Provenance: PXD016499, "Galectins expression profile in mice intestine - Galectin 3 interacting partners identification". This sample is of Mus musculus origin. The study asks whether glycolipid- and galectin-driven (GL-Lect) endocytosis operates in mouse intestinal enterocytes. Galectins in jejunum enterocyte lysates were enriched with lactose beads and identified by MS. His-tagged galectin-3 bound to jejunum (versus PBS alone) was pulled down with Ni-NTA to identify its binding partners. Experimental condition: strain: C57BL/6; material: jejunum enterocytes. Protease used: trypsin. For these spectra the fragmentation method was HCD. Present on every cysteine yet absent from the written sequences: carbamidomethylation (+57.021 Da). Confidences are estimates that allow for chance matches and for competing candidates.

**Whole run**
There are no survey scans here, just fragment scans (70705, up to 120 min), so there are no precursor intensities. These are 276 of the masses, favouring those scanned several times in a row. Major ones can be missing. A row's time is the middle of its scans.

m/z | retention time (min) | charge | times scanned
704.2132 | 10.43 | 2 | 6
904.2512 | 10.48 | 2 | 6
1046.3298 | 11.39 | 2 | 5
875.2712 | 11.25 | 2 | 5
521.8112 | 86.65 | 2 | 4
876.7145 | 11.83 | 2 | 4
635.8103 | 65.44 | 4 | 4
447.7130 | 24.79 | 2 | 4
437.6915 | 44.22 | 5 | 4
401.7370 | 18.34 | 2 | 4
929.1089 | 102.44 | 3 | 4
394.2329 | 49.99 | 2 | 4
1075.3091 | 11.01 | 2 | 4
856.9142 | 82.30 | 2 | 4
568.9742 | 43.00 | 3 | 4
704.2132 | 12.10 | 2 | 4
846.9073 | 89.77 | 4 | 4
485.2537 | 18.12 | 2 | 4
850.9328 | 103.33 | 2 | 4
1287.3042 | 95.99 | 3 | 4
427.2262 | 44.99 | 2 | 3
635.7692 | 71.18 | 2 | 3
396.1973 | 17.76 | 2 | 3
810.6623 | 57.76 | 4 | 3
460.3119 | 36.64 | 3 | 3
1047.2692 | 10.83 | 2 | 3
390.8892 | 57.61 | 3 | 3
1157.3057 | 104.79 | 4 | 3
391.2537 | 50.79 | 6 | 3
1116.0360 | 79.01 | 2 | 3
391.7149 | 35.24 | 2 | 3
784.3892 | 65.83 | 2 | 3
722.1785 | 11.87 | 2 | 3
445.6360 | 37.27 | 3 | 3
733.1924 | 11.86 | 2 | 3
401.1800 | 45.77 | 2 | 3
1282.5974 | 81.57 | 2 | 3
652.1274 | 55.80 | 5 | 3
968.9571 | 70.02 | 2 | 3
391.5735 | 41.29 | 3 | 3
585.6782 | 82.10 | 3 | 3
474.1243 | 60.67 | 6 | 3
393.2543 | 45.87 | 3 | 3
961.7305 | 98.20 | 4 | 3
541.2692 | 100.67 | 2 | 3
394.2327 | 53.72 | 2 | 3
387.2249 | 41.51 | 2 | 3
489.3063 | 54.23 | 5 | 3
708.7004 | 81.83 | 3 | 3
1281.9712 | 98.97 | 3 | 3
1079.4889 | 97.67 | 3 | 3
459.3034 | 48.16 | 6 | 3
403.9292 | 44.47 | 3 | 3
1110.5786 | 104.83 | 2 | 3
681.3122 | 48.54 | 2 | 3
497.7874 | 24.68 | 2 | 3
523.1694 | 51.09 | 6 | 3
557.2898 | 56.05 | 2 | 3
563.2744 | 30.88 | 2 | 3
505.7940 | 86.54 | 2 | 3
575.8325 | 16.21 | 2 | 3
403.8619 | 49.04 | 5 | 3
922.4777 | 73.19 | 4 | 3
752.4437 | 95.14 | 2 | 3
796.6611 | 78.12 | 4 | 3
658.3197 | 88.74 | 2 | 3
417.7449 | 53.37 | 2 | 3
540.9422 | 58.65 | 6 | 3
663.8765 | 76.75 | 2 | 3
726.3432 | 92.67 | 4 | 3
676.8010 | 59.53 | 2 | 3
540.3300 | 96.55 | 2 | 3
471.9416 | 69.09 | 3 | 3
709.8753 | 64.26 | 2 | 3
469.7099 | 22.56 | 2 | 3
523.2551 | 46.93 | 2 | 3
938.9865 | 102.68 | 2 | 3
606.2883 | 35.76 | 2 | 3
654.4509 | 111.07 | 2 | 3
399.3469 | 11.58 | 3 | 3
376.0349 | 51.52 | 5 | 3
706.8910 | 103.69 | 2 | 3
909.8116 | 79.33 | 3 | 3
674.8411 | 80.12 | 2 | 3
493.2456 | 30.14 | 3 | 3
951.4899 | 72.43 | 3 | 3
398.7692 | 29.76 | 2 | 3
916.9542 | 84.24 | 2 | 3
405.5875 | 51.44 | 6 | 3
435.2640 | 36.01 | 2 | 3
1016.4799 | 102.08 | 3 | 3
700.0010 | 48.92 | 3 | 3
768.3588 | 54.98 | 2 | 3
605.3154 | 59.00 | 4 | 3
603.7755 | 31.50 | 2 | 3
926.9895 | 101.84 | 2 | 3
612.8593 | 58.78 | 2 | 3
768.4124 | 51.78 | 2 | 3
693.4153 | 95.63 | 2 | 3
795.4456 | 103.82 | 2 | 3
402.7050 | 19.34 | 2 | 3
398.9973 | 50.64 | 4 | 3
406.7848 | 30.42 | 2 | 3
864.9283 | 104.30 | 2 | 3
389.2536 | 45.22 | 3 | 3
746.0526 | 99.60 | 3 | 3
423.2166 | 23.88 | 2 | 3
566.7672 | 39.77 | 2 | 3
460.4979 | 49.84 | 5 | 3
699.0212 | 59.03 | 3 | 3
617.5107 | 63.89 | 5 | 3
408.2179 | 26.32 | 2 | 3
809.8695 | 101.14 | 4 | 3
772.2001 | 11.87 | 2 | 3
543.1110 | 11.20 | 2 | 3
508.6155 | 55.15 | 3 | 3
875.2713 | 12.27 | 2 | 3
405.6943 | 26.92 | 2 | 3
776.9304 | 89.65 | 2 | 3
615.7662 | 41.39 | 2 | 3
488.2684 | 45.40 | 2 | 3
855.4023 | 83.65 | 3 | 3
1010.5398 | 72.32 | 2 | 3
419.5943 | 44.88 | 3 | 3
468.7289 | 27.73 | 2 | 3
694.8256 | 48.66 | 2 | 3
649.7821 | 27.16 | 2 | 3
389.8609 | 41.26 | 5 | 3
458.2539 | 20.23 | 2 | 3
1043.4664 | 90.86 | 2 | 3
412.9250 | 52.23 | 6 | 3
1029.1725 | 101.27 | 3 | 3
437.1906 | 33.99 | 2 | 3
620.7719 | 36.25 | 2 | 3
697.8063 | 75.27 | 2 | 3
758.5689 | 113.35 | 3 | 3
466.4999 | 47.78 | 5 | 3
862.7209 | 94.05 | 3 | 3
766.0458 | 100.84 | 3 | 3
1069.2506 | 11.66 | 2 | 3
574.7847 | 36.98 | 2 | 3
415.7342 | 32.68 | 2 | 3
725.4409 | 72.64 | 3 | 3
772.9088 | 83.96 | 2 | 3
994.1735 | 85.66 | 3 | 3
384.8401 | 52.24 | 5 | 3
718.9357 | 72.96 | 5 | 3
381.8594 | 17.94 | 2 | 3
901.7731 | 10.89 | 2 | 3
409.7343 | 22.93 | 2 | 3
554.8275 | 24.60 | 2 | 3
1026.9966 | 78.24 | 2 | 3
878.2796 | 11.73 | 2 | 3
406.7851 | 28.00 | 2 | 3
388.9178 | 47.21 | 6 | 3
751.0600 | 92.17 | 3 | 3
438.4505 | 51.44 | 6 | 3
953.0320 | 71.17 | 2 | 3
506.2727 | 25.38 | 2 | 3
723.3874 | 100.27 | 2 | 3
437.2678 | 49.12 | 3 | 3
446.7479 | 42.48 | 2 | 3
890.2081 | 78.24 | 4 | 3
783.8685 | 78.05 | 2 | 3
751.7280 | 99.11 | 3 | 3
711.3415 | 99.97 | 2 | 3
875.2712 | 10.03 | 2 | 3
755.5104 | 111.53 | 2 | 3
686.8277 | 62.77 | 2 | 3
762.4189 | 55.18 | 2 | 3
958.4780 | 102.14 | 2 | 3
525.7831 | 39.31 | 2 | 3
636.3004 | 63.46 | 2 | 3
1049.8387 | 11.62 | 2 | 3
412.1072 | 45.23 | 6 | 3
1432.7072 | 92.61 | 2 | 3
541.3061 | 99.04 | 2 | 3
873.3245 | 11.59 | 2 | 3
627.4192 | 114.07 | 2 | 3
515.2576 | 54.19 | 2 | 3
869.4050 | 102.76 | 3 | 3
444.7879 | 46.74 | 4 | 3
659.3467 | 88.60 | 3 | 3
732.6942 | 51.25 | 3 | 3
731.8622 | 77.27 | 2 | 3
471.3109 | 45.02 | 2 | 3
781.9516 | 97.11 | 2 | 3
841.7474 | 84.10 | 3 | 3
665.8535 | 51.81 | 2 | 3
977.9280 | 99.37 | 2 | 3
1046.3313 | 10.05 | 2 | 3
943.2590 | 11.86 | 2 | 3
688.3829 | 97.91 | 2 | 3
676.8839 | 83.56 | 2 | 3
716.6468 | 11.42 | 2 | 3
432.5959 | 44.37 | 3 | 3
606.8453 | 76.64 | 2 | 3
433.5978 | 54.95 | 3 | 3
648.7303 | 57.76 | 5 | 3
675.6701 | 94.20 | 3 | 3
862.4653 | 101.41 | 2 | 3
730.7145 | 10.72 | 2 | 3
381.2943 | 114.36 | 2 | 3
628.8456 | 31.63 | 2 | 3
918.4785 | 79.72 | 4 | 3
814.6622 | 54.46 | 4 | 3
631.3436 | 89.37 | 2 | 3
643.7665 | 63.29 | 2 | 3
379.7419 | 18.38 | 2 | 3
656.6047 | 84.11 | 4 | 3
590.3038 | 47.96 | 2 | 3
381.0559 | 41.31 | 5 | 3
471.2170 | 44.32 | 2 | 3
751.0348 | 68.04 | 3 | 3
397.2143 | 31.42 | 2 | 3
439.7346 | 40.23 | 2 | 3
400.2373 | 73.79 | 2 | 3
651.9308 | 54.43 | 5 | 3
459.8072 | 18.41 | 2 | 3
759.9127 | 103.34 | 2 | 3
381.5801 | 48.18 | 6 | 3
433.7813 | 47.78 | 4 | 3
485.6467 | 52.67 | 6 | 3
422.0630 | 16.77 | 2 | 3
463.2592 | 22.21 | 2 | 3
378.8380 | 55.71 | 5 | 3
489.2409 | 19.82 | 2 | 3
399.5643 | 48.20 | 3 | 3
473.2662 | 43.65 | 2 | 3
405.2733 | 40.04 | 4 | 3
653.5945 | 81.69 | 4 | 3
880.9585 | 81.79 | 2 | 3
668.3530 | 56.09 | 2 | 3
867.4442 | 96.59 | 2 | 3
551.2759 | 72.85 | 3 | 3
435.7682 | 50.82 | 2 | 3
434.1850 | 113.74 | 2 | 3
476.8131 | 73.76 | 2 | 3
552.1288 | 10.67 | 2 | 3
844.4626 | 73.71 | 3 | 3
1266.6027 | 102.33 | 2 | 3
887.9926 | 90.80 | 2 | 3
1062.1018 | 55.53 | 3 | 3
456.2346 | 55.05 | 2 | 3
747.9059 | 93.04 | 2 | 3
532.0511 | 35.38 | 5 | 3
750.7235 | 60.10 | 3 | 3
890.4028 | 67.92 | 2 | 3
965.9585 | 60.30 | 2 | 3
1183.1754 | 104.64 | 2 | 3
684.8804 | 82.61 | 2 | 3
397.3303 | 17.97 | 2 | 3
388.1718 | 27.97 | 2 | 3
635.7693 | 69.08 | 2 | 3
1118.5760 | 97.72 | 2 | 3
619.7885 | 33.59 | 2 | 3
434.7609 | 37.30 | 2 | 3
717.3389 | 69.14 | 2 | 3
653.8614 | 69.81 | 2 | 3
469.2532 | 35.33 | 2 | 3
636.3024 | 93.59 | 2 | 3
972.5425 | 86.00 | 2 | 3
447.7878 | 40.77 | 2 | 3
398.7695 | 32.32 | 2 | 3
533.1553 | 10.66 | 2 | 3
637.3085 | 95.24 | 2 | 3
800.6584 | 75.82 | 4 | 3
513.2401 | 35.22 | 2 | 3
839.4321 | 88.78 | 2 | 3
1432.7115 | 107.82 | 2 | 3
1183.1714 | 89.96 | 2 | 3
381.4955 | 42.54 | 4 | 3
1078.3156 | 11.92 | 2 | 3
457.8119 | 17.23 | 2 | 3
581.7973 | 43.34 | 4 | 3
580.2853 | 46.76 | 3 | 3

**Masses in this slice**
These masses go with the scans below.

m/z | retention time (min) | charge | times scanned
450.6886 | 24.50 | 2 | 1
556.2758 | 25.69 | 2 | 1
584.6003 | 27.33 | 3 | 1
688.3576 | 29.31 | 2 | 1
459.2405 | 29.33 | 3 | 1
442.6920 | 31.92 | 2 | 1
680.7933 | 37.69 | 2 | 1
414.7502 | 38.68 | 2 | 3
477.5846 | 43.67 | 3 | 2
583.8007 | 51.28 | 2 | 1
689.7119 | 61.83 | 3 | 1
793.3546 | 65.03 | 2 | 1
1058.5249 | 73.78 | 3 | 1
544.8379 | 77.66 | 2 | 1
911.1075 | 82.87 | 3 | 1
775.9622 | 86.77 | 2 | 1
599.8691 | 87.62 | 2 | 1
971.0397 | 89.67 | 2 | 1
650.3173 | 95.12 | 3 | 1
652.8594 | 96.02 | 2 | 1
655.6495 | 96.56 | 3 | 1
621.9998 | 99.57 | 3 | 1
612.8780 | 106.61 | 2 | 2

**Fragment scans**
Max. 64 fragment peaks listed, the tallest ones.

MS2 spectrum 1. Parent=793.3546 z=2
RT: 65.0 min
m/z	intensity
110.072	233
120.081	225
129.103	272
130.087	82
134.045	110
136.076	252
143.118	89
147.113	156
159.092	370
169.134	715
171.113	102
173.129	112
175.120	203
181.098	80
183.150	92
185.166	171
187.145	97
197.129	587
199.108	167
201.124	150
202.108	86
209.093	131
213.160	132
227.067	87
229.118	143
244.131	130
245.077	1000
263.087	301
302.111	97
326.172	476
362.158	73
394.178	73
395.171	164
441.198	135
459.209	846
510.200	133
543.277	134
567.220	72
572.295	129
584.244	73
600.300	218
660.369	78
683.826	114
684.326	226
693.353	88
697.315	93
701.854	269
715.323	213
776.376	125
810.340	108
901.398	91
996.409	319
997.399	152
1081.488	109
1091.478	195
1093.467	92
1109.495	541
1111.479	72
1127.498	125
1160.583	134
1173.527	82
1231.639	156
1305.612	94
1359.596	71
Sequence: EPWDGKDGELPVED
P(correct): 99%
Annotated peaks:
mz,ion
134.05,y(1)
159.09,imm(W)
169.13,int PV-CO
197.13,int PV
199.11,a(2)
201.12,int VE-CO
209.09,b(2)-H2O
229.12,int VE
244.13,int KD
245.08,y(2)-H2O
263.09,y(2)
326.17,int PVE
362.16,y(3)
395.17,b(3)-H2O
441.20,y(4)-H2O
459.21,y(4)
510.20,b(4)-H2O
567.22,b(5)-H2O
572.30,y(5)
810.34,b(7)-H2O
996.41,b(9)-H2O
997.40,b(9)-NH3
1109.50,b(10)-H2O
1127.50,b(10)
1173.53,y(11)
1305.61,b(12)-H2O
1359.60,y(12)

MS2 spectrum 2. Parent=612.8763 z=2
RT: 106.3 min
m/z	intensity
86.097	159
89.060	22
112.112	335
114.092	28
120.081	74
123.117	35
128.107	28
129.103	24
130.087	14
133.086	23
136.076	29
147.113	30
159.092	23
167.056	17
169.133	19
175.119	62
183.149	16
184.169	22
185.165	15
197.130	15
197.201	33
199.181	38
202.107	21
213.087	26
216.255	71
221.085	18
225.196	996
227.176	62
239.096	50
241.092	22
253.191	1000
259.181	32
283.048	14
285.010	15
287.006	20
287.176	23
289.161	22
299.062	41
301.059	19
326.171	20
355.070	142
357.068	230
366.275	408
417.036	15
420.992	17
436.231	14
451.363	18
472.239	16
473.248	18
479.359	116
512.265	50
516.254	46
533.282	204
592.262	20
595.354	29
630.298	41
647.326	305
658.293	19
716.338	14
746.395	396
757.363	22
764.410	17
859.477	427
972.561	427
Sequence: (+26)-LLILVNPFGGR
P(correct): 85%
Annotated peaks:
mz,ion
86.10,imm(L/I)
112.11,a(1)
120.08,imm(F)
175.12,y(1)
199.18,int LI-CO
225.20,a(2)
227.18,int LI
253.19,b(2)
289.16,y(3)
366.28,b(3)
436.23,y(4)
451.36,a(4)
479.36,b(4)
516.25,y(5)-NH3
533.28,y(5)
630.30,y(6)-NH3
647.33,y(6)
746.40,y(7)
859.48,y(8)
972.56,y(9)

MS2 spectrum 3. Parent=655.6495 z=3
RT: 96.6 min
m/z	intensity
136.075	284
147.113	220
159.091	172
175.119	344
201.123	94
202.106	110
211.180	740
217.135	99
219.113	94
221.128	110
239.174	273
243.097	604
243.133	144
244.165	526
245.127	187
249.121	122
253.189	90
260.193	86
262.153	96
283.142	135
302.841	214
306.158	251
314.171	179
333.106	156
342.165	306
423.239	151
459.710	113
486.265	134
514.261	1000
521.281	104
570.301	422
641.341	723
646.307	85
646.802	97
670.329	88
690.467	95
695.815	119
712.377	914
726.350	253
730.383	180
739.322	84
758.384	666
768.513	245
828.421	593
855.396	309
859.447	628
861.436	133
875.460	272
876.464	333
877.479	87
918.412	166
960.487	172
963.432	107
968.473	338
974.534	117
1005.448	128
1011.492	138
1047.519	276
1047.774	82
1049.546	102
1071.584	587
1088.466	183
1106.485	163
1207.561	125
Sequence: (ac)-DRTVPFCSTFAAFFTR
P(correct): 40%
Annotated peaks:
mz,ion
175.12,y(1)
201.12,int TV
217.14,int PF-CO
219.11,int FA
245.13,int PF
249.12,b(4)-NH3 2+
306.16,b(5) 2+
423.24,y(3)
459.71,b(7) 2+
486.27,a(4)
514.26,b(4)
570.30,y(4)
641.34,y(5)
712.38,y(6)
726.35,y(12) 2+
730.38,a(6)
758.38,b(6)
859.45,y(7)
918.41,b(7)
960.49,y(8)
1005.45,b(8)
1047.52,y(9)
1088.47,b(9)-H2O
1106.49,b(9)
1207.56,y(10)

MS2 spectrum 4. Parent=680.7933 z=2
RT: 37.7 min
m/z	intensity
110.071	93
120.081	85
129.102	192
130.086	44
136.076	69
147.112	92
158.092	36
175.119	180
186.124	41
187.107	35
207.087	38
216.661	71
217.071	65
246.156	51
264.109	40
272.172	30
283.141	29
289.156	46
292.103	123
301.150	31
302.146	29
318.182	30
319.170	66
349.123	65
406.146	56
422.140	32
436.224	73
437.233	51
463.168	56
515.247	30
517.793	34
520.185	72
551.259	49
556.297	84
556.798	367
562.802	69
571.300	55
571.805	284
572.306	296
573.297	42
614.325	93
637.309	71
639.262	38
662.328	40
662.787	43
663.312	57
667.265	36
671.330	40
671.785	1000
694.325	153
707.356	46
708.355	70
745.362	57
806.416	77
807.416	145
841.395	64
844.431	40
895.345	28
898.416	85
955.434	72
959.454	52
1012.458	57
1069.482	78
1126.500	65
Sequence: no peptide assigned

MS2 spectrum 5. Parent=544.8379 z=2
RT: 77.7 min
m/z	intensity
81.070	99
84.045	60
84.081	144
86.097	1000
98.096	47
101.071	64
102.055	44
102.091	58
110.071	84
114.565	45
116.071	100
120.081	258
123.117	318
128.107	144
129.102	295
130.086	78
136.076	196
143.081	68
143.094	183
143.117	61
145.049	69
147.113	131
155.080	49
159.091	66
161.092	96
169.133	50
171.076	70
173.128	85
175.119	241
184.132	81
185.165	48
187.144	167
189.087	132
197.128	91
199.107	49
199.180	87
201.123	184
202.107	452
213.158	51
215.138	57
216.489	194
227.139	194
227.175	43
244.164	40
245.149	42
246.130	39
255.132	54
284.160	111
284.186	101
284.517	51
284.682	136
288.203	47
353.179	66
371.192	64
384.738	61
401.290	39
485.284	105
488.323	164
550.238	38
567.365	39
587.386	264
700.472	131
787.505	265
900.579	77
Sequence: STLSLVSILR
P(correct): 99%
Annotated peaks:
mz,ion
86.10,imm(L/I)
161.09,a(2)
171.08,b(2)-H2O
175.12,y(1)
189.09,b(2)
284.16,b(3)-H2O
288.20,y(2)
371.19,b(4)-H2O
401.29,y(3)
488.32,y(4)
587.39,y(5)
700.47,y(6)
787.51,y(7)

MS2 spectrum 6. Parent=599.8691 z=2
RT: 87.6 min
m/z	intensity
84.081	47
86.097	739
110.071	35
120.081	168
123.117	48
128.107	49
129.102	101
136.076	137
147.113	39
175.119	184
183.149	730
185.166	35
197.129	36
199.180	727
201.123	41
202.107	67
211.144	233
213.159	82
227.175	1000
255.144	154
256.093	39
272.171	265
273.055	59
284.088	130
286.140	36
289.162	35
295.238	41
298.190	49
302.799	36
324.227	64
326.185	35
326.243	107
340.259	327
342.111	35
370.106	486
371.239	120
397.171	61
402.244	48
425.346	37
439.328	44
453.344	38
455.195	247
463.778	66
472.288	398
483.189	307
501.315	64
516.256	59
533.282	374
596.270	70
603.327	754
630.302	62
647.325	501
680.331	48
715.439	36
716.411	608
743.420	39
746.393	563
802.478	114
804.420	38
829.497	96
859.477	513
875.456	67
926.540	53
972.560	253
Against scan 2, the neutral mass is about 26.01 Da lighter. Recurring here: that scan's y(1), y(3), y(5), y(6), y(7), y(8) and y(9). Moved by the same mass: scan 2's b(2) to 227.18, b(3) to 340.26, b(4) to 453.34.
Sequence: LLILVNPFGGR
P(correct): 99%
Annotated peaks:
mz,ion
86.10,imm(L/I)
120.08,imm(F)
175.12,y(1)
185.17,int LV-CO
199.18,a(2)
213.16,int LV
227.18,b(2)
289.16,y(3)
326.24,int ILV
340.26,b(3)
425.35,a(4)
439.33,int LILV
453.34,b(4)
516.26,y(5)-NH3
533.28,y(5)
630.30,y(6)-NH3
647.33,y(6)
746.39,y(7)
859.48,y(8)
972.56,y(9)

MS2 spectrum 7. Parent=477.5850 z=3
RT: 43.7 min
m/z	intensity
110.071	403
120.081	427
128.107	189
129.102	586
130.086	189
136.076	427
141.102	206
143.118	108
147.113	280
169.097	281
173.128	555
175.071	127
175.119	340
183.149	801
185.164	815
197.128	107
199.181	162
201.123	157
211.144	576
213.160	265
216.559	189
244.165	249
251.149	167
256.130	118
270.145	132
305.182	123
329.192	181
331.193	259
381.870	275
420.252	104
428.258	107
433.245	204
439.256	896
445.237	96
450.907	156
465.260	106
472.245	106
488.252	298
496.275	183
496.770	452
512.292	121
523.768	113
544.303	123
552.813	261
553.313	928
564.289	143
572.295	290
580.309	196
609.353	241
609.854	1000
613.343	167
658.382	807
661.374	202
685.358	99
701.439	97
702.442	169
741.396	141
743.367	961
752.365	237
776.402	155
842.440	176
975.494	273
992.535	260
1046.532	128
Sequence: SSLPASFQTHISR
P(correct): 99%
Annotated peaks:
mz,ion
110.07,imm(H)
120.08,imm(F)
175.07,b(2)
175.12,y(1)
270.15,b(3)-H2O
381.87,y(10) 3+
488.25,y(8) 2+
512.29,y(4)
523.77,y(9) 2+
572.30,y(10) 2+
613.34,y(5)
741.40,y(6)
975.49,y(8)
1046.53,y(9)
Apparently also in the isolation window: LVYFQGTK (2+, m/z 478.27): y(1) 147.11, b(2) 213.16, y(3) 305.18, y(5) 580.31, y(6) 743.37, y(7) 842.44

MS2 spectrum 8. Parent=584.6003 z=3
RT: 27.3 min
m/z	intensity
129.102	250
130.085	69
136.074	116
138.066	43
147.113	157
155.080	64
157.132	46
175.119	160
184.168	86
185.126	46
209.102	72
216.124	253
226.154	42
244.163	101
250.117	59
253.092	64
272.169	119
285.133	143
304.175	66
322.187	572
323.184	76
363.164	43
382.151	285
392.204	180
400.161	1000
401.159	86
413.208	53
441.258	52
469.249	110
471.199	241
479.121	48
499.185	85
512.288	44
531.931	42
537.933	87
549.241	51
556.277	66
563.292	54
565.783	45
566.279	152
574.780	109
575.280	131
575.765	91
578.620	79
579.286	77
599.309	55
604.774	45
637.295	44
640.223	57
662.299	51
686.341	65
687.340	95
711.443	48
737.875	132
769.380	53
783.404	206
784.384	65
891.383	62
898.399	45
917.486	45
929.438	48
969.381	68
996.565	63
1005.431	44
Sequence: DQHN(deam)GSLTDPSSVHEK
P(correct): 85%
Annotated peaks:
mz,ion
129.10,y(1)-H2O
130.09,y(1)-NH3
147.11,y(1)
392.20,y(7) 2+
413.21,y(3)
512.29,y(4)
599.31,y(5)
640.22,b(6)
686.34,y(6)
783.40,y(7)
969.38,b(9)

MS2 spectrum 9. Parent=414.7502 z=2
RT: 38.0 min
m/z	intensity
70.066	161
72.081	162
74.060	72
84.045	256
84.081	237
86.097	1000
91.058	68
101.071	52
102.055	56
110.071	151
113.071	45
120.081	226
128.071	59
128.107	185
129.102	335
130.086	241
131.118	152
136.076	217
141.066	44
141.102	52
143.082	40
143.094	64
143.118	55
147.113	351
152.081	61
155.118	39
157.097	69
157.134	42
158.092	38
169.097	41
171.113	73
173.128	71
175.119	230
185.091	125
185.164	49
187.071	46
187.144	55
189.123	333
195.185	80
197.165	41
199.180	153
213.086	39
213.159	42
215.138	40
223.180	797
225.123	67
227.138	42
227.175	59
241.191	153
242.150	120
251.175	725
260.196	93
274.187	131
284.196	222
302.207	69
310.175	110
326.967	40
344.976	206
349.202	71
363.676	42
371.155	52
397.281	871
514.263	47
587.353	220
Sequence: no confident match

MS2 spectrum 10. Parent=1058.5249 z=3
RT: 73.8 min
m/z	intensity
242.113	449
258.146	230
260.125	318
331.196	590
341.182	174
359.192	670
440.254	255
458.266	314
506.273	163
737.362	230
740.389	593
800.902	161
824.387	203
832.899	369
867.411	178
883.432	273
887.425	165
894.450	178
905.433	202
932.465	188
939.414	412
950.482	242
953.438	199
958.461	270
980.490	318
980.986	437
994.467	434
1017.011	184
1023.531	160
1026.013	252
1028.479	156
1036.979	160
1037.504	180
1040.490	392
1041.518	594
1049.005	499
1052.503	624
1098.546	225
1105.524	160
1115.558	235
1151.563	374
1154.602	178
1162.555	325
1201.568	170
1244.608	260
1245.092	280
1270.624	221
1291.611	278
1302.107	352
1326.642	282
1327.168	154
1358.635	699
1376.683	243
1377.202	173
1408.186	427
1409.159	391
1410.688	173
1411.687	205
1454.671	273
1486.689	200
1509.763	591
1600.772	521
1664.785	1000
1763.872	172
Sequence: TTGVVLDSGDGVTHAVPIYEGFAM(ox)PHSIMR
P(correct): 90%
Annotated peaks:
mz,ion
242.11,b(3)-H2O
258.15,int TGV
260.13,b(3)
331.20,a(4)
341.18,b(4)-H2O
359.19,b(4)
440.25,b(5)-H2O
458.27,b(5)
506.27,y(4)
740.39,y(6)
800.90,y(14)-CH4SO 2+
824.39,y(14)-NH3 2+
832.90,y(14) 2+
887.43,y(7)
958.46,y(8)
1026.01,b(21)-H2O 2+
1028.48,y(18)-NH3 2+
1052.50,prec-H2O 3+
1105.52,y(9)
1162.56,y(10)
1244.61,y(23) 2+
1291.61,y(11)
1302.11,y(24) 2+
1326.64,y(25)-CH4SO 2+
1358.64,y(25) 2+
1408.19,y(26) 2+
1410.69,b(15)
1411.69,b(15) iso1
1454.67,y(12)
1509.76,b(16)
1664.79,y(14)
1763.87,y(15)

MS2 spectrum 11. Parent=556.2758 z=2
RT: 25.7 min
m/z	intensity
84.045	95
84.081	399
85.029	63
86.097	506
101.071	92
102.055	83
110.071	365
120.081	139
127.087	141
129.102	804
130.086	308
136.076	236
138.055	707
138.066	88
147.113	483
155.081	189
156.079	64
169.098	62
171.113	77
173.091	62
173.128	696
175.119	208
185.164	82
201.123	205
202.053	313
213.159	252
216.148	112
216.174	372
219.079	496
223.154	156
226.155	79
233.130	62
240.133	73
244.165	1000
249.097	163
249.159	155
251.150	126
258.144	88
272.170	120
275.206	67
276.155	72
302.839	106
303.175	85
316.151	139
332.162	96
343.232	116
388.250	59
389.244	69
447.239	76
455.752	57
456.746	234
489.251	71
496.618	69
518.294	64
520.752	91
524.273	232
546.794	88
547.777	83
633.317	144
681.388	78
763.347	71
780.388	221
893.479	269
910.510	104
Sequence: AM(ox)LFDENKK
P(correct): 99%
Annotated peaks:
mz,ion
84.05,imm(E-H2O)
84.08,imm(K-NH3)
86.10,imm(L/I)
102.06,imm(E)
120.08,imm(F)
129.10,y(1)-H2O
130.09,y(1)-NH3
147.11,y(1)
155.08,b(2)-CH4SO
219.08,b(2)
275.21,y(2)
332.16,b(3)
389.24,y(3)
447.24,y(7) 2+
518.29,y(4)
520.75,y(8) 2+
524.27,prec-CH4SO 2+
633.32,y(5)
780.39,y(6)
893.48,y(7)

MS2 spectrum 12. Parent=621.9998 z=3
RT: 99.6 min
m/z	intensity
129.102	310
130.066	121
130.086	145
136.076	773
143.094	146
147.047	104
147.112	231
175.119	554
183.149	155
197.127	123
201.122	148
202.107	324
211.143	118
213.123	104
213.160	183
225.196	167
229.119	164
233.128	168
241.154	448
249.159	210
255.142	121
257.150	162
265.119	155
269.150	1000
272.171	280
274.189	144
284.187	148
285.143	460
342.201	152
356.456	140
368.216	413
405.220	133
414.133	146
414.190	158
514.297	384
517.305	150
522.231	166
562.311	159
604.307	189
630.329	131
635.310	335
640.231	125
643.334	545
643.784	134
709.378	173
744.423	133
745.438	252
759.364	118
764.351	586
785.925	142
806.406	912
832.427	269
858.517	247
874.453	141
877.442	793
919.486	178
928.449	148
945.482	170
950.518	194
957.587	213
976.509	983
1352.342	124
Sequence: YIQQALDILYEELPR
P(correct): 99%
Annotated peaks:
mz,ion
136.08,imm(Y)
175.12,y(1)
249.16,a(2)
255.14,y(2)-NH3
272.17,y(2)
342.20,int LDI
514.30,y(4)
604.31,b(5)
643.33,y(5)
806.41,y(6)
919.49,y(7)

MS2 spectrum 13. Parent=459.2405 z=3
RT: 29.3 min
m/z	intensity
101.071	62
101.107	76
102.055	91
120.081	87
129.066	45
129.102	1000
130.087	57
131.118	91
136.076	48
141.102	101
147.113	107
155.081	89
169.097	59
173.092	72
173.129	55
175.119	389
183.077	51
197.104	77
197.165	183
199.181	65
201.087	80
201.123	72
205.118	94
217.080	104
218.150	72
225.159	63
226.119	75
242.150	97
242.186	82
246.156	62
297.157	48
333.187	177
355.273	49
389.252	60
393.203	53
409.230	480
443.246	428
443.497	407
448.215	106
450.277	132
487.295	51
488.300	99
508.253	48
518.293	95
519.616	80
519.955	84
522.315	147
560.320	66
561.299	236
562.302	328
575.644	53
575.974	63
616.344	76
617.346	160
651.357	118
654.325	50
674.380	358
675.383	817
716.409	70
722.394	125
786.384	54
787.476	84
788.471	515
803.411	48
Sequence: APGAAGTQAELPHR
P(correct): 99%
Annotated peaks:
mz,ion
101.07,imm(Q)
102.06,imm(E)
141.10,a(2)
169.10,b(2)
175.12,y(1)
205.12,y(3) 2+
226.12,b(3)
297.16,b(4)
409.23,y(3)
508.25,b(7)-H2O
522.32,y(4)
651.36,y(5)
654.33,b(8)
722.39,y(6)

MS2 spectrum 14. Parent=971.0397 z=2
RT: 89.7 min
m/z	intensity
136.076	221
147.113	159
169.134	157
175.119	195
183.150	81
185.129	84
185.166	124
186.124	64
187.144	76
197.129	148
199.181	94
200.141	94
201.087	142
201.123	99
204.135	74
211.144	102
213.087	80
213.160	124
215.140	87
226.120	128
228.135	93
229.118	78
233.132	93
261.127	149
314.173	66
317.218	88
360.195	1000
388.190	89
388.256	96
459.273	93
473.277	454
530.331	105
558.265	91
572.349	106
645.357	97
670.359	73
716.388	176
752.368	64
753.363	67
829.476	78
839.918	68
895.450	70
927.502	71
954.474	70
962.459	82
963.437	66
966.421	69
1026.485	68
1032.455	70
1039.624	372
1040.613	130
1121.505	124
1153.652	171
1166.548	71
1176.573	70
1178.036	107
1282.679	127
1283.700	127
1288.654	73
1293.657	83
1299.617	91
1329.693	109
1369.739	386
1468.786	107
Sequence: IVM(ox)LVSENPLLADAAALGK
P(correct): 99%
Annotated peaks:
mz,ion
147.11,y(1)
183.15,int PL-CO
185.13,int LA
185.17,a(2)
186.12,y(2)-H2O
204.14,y(2)
211.14,int PL
213.16,b(2)
233.13,int M(ox)L-CO
261.13,int M(ox)L
317.22,y(3)
360.20,b(3)
388.26,y(4)
473.28,b(4)
530.33,y(6)
572.35,b(5)
645.36,y(7)
716.39,y(8)
829.48,y(9)
1039.62,y(11)
1153.65,y(12)
1369.74,y(14)
1468.79,y(15)

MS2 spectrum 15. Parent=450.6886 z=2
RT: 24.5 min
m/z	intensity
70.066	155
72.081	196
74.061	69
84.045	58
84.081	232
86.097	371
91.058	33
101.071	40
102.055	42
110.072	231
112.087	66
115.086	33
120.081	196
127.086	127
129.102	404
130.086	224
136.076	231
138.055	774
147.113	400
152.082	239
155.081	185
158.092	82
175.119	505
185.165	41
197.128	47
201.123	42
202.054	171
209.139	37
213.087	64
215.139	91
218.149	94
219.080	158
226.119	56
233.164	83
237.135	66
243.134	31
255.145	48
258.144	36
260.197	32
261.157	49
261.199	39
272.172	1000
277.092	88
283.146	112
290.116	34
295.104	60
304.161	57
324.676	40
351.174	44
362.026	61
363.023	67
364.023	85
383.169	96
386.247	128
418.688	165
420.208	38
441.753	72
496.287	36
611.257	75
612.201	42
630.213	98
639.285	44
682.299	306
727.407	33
Sequence: AM(ox)ACFER
P(correct): 95%
Annotated peaks:
mz,ion
84.05,imm(E-H2O)
102.06,imm(E)
112.09,imm(R-NH3)
120.08,imm(F)
155.08,b(2)-CH4SO
158.09,y(1)-NH3
175.12,y(1)
219.08,b(2)
226.12,b(3)-CH4SO
290.12,b(3)
304.16,y(2)
418.69,prec-CH4SO 2+
611.26,y(4)
682.30,y(5)

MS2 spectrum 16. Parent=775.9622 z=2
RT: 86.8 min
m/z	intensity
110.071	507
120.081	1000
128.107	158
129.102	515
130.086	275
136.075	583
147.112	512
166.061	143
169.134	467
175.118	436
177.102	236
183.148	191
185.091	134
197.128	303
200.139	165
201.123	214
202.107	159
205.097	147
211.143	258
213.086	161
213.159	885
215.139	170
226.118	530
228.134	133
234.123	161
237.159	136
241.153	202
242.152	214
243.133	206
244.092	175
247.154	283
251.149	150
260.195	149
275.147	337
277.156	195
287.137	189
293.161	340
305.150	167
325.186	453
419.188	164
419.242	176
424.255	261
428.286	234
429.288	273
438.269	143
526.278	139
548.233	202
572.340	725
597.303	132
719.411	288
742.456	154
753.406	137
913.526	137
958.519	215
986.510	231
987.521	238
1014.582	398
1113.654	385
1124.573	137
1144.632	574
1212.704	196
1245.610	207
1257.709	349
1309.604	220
Sequence: IPQVVTDLLPSLQK
P(correct): 98%
Annotated peaks:
mz,ion
129.10,y(1)-H2O
130.09,y(1)-NH3
147.11,y(1)
183.15,a(2)
211.14,b(2)
325.19,int PQV
424.26,int PQVV
438.27,b(4)
572.34,y(5)
719.41,y(13) 2+
753.41,b(7)
913.53,y(8)
1014.58,y(9)
1113.65,y(10)
1212.70,y(11)

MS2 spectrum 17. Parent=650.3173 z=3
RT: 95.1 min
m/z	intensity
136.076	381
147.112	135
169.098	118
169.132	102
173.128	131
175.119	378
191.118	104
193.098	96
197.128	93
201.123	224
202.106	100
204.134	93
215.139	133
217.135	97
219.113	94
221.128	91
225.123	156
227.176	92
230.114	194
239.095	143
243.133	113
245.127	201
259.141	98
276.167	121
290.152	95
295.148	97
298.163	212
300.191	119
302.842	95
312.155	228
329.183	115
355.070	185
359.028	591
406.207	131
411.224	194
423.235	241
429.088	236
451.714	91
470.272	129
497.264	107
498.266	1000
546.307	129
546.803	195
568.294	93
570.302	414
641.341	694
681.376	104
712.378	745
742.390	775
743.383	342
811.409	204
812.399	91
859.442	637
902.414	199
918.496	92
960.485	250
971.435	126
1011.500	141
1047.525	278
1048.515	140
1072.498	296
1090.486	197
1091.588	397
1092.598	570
Sequence: (+26)-DRTVPFCSTFAAFFTR
P(correct): 65%
Annotated peaks:
mz,ion
169.13,int VP-CO
173.13,int TV-CO
175.12,y(1)
191.12,int FA-CO
197.13,int VP
201.12,int TV
217.14,int PF-CO
219.11,int FA
245.13,int PF
259.14,y(2)-NH3
276.17,y(2)
290.15,int FAA
298.16,b(5) 2+
406.21,y(3)-NH3
423.24,y(3)
451.71,b(7) 2+
470.27,a(4)
498.27,b(4)
570.30,y(4)
641.34,y(5)
712.38,y(6)
742.39,b(6)
859.44,y(7)
902.41,b(7)
960.49,y(8)
971.44,b(8)-H2O
1047.53,y(9)
1072.50,b(9)-H2O
1090.49,b(9)

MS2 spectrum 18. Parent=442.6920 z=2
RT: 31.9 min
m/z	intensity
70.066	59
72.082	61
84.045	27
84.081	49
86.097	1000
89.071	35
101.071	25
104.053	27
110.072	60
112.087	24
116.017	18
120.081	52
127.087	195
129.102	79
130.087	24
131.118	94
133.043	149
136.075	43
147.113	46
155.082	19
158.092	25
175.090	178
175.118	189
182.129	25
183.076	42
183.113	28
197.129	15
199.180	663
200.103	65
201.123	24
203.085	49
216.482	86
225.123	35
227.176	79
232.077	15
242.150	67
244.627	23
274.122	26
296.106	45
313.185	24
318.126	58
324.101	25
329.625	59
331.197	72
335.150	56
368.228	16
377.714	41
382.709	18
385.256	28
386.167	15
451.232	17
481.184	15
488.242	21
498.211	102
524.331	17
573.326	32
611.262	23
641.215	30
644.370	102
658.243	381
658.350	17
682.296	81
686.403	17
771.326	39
Against scan 15, this peptide measures about 15.99 Da lighter. Shared peaks include that scan's y(1), y(4) and y(5). Shifted by that mass: that scan's b(2) to 203.09, b(3) to 274.12.
Sequence: AMACFER
P(correct): 90%
Annotated peaks:
mz,ion
84.05,imm(E-H2O)
104.05,imm(M)
112.09,imm(R-NH3)
120.08,imm(F)
133.04,imm(C(cam))
158.09,y(1)-NH3
175.09,a(2)
175.12,y(1)
203.09,b(2)
274.12,b(3)
451.23,y(3)
611.26,y(4)
682.30,y(5)

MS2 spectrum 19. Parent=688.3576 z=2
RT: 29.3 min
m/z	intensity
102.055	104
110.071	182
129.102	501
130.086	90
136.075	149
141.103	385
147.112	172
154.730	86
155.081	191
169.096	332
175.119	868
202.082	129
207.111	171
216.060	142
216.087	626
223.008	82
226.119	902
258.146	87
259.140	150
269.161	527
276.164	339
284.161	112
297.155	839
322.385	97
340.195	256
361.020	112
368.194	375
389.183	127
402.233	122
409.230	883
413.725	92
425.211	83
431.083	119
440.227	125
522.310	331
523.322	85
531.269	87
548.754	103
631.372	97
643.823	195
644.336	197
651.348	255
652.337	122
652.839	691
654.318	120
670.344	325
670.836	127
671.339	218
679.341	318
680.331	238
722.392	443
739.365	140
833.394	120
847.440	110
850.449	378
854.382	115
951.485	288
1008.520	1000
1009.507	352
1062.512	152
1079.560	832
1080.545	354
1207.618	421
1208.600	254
Same neutral mass as scan 13, at another charge and at about the same time. Shared peaks include scan 13's b(3), b(4), b(8), y(1), y(3), y(4), y(5) and y(6).
Sequence: APGAAGTQAELPHR
P(correct): 99%
Annotated peaks:
mz,ion
102.06,imm(E)
110.07,imm(H)
141.10,a(2)
155.08,int PG
169.10,b(2)
175.12,y(1)
226.12,b(3)
269.16,a(4)
297.16,b(4)
340.20,a(5)
368.19,b(5)
409.23,y(3)
425.21,b(6)
522.31,y(4)
531.27,y(10)-H2O 2+
643.82,y(13)-H2O 2+
644.34,y(13)-NH3 2+
651.35,y(5)
652.84,y(13) 2+
654.32,b(8)
679.34,prec-H2O 2+
722.39,y(6)
850.45,y(7)
951.49,y(8)
1008.52,y(9)
1079.56,y(10)
1207.62,y(12)

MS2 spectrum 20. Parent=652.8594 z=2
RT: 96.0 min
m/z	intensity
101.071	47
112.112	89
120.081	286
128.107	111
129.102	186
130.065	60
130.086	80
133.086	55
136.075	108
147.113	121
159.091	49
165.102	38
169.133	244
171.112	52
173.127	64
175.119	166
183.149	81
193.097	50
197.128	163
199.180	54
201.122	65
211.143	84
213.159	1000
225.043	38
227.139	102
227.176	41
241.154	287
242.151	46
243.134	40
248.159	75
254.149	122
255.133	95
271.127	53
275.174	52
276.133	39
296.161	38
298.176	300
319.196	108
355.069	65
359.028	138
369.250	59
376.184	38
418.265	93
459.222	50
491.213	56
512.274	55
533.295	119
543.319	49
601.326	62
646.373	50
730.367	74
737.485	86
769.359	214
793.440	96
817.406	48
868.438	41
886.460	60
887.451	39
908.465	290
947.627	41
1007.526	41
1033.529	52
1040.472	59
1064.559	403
Sequence: (+26)-TLGVDFIDVATK
P(correct): 75%
Annotated peaks:
mz,ion
120.08,imm(F)
129.10,y(1)-H2O
130.09,y(1)-NH3
147.11,y(1)
171.11,int LG
213.16,a(2)
241.15,b(2)
248.16,y(2)
298.18,b(3)
319.20,y(3)
376.18,int DFI
418.27,y(4)
491.21,int DFID
512.27,b(5)
533.30,y(5)
646.37,y(6)
793.44,y(7)
887.45,b(8)
908.47,y(8)
1007.53,y(9)
1064.56,y(10)

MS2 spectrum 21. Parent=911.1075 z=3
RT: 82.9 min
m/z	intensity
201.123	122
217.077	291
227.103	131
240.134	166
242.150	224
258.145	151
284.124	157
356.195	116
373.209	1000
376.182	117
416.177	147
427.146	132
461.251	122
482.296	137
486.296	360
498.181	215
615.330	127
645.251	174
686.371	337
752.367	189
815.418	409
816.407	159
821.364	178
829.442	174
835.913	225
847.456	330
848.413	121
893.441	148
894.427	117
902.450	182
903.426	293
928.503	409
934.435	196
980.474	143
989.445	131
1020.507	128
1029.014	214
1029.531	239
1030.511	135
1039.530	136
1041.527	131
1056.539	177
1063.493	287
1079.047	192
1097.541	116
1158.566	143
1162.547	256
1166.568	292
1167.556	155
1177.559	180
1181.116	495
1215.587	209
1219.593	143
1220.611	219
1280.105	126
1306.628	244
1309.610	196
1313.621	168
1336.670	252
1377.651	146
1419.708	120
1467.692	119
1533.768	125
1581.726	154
Sequence: ATENCVCILHNLSYQLEAELPEK
P(correct): 99%
Annotated peaks:
mz,ion
258.15,y(2)-H2O
284.12,b(3)-H2O
373.21,y(3)
416.18,b(4)
486.30,y(4)
615.33,y(5)
686.37,y(6)
815.42,y(7)
835.91,y(14) 2+
928.50,y(8)
1020.51,y(17)-NH3 2+
1029.01,y(17) 2+
1039.53,y(9)-NH3
1056.54,y(9)
1158.57,y(19) 2+
1215.59,y(20) 2+
1219.59,b(21)-H2O 2+
1280.11,y(21) 2+
1306.63,y(11)
1419.71,y(12)
1533.77,y(13)

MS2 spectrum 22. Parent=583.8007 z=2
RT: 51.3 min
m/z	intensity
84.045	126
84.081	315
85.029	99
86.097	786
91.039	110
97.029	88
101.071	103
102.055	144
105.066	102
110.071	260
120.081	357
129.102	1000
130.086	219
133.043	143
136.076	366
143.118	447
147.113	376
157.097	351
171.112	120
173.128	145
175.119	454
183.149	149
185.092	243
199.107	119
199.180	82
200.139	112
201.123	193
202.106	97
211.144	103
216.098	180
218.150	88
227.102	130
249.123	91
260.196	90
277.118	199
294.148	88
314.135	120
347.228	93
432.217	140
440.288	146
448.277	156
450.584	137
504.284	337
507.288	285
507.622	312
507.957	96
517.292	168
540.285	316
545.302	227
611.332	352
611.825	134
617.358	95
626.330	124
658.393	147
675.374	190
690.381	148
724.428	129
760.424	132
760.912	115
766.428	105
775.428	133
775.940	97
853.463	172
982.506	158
Sequence: SPEELYTSLK
P(correct): 99%
Annotated peaks:
mz,ion
84.05,imm(E-H2O)
84.08,imm(K-NH3)
86.10,imm(L/I)
102.06,imm(E)
129.10,y(1)-H2O
130.09,y(1)-NH3
136.08,imm(Y)
147.11,y(1)
157.10,a(2)
185.09,b(2)
260.20,y(2)
314.14,b(3)
347.23,y(3)
448.28,y(4)
540.29,y(9) 2+
611.33,y(5)
724.43,y(6)
853.46,y(7)
982.51,y(8)

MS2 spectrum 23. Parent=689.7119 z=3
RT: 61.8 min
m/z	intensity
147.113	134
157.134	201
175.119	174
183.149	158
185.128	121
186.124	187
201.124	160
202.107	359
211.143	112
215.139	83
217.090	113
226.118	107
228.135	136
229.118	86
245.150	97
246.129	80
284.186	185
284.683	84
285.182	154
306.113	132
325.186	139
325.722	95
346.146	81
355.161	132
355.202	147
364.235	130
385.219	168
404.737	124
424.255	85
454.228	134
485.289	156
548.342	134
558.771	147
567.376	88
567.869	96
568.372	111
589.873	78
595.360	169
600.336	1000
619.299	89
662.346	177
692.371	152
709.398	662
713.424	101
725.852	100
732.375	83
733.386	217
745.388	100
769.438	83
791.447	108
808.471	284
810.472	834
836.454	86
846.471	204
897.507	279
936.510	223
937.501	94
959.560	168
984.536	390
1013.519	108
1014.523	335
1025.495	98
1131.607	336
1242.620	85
Sequence: GAGKAPLNVQFSSPLPGEAVK
P(correct): 99%
Annotated peaks:
mz,ion
147.11,y(1)
183.15,int PL-CO
186.12,int GK
211.14,int PL
228.14,int LN
325.19,int PLN
355.16,int PGEA
355.20,b(8) 2+
385.22,b(5)
404.74,b(9) 2+
424.26,int PLNV
454.23,int PGEAV
595.36,b(7)
600.34,y(6)
692.37,b(8)-NH3
709.40,b(8)
713.42,y(7)
791.45,b(9)-NH3
808.47,b(9)
810.47,y(8)
897.51,y(9)
984.54,y(10)
1131.61,y(11)
1242.62,y(12)-NH3

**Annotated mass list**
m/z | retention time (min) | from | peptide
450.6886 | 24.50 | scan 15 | AM(ox)ACFER
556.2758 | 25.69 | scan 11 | AM(ox)LFDENKK
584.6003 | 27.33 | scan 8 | DQHN(deam)GSLTDPSSVHEK
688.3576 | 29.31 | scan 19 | APGAAGTQAELPHR
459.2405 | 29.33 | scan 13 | APGAAGTQAELPHR
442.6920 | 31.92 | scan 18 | AMACFER
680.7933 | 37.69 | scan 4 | unknown
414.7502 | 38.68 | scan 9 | unknown
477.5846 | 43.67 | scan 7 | SSLPASFQTHISR
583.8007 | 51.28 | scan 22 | SPEELYTSLK
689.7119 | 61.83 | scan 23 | GAGKAPLNVQFSSPLPGEAVK
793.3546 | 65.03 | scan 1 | EPWDGKDGELPVED
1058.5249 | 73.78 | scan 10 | TTGVVLDSGDGVTHAVPIYEGFAM(ox)PHSIMR
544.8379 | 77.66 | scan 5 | STLSLVSILR
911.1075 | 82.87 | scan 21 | ATENCVCILHNLSYQLEAELPEK
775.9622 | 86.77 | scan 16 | IPQVVTDLLPSLQK
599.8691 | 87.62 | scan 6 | LLILVNPFGGR
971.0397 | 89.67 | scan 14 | IVM(ox)LVSENPLLADAAALGK
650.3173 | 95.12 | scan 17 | (+26)-DRTVPFCSTFAAFFTR (uncertain)
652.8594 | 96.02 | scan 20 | (+26)-TLGVDFIDVATK (uncertain)
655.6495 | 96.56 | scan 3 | (ac)-DRTVPFCSTFAAFFTR (only a guess)
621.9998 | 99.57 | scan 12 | YIQQALDILYEELPR
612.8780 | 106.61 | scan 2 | (+26)-LLILVNPFGGR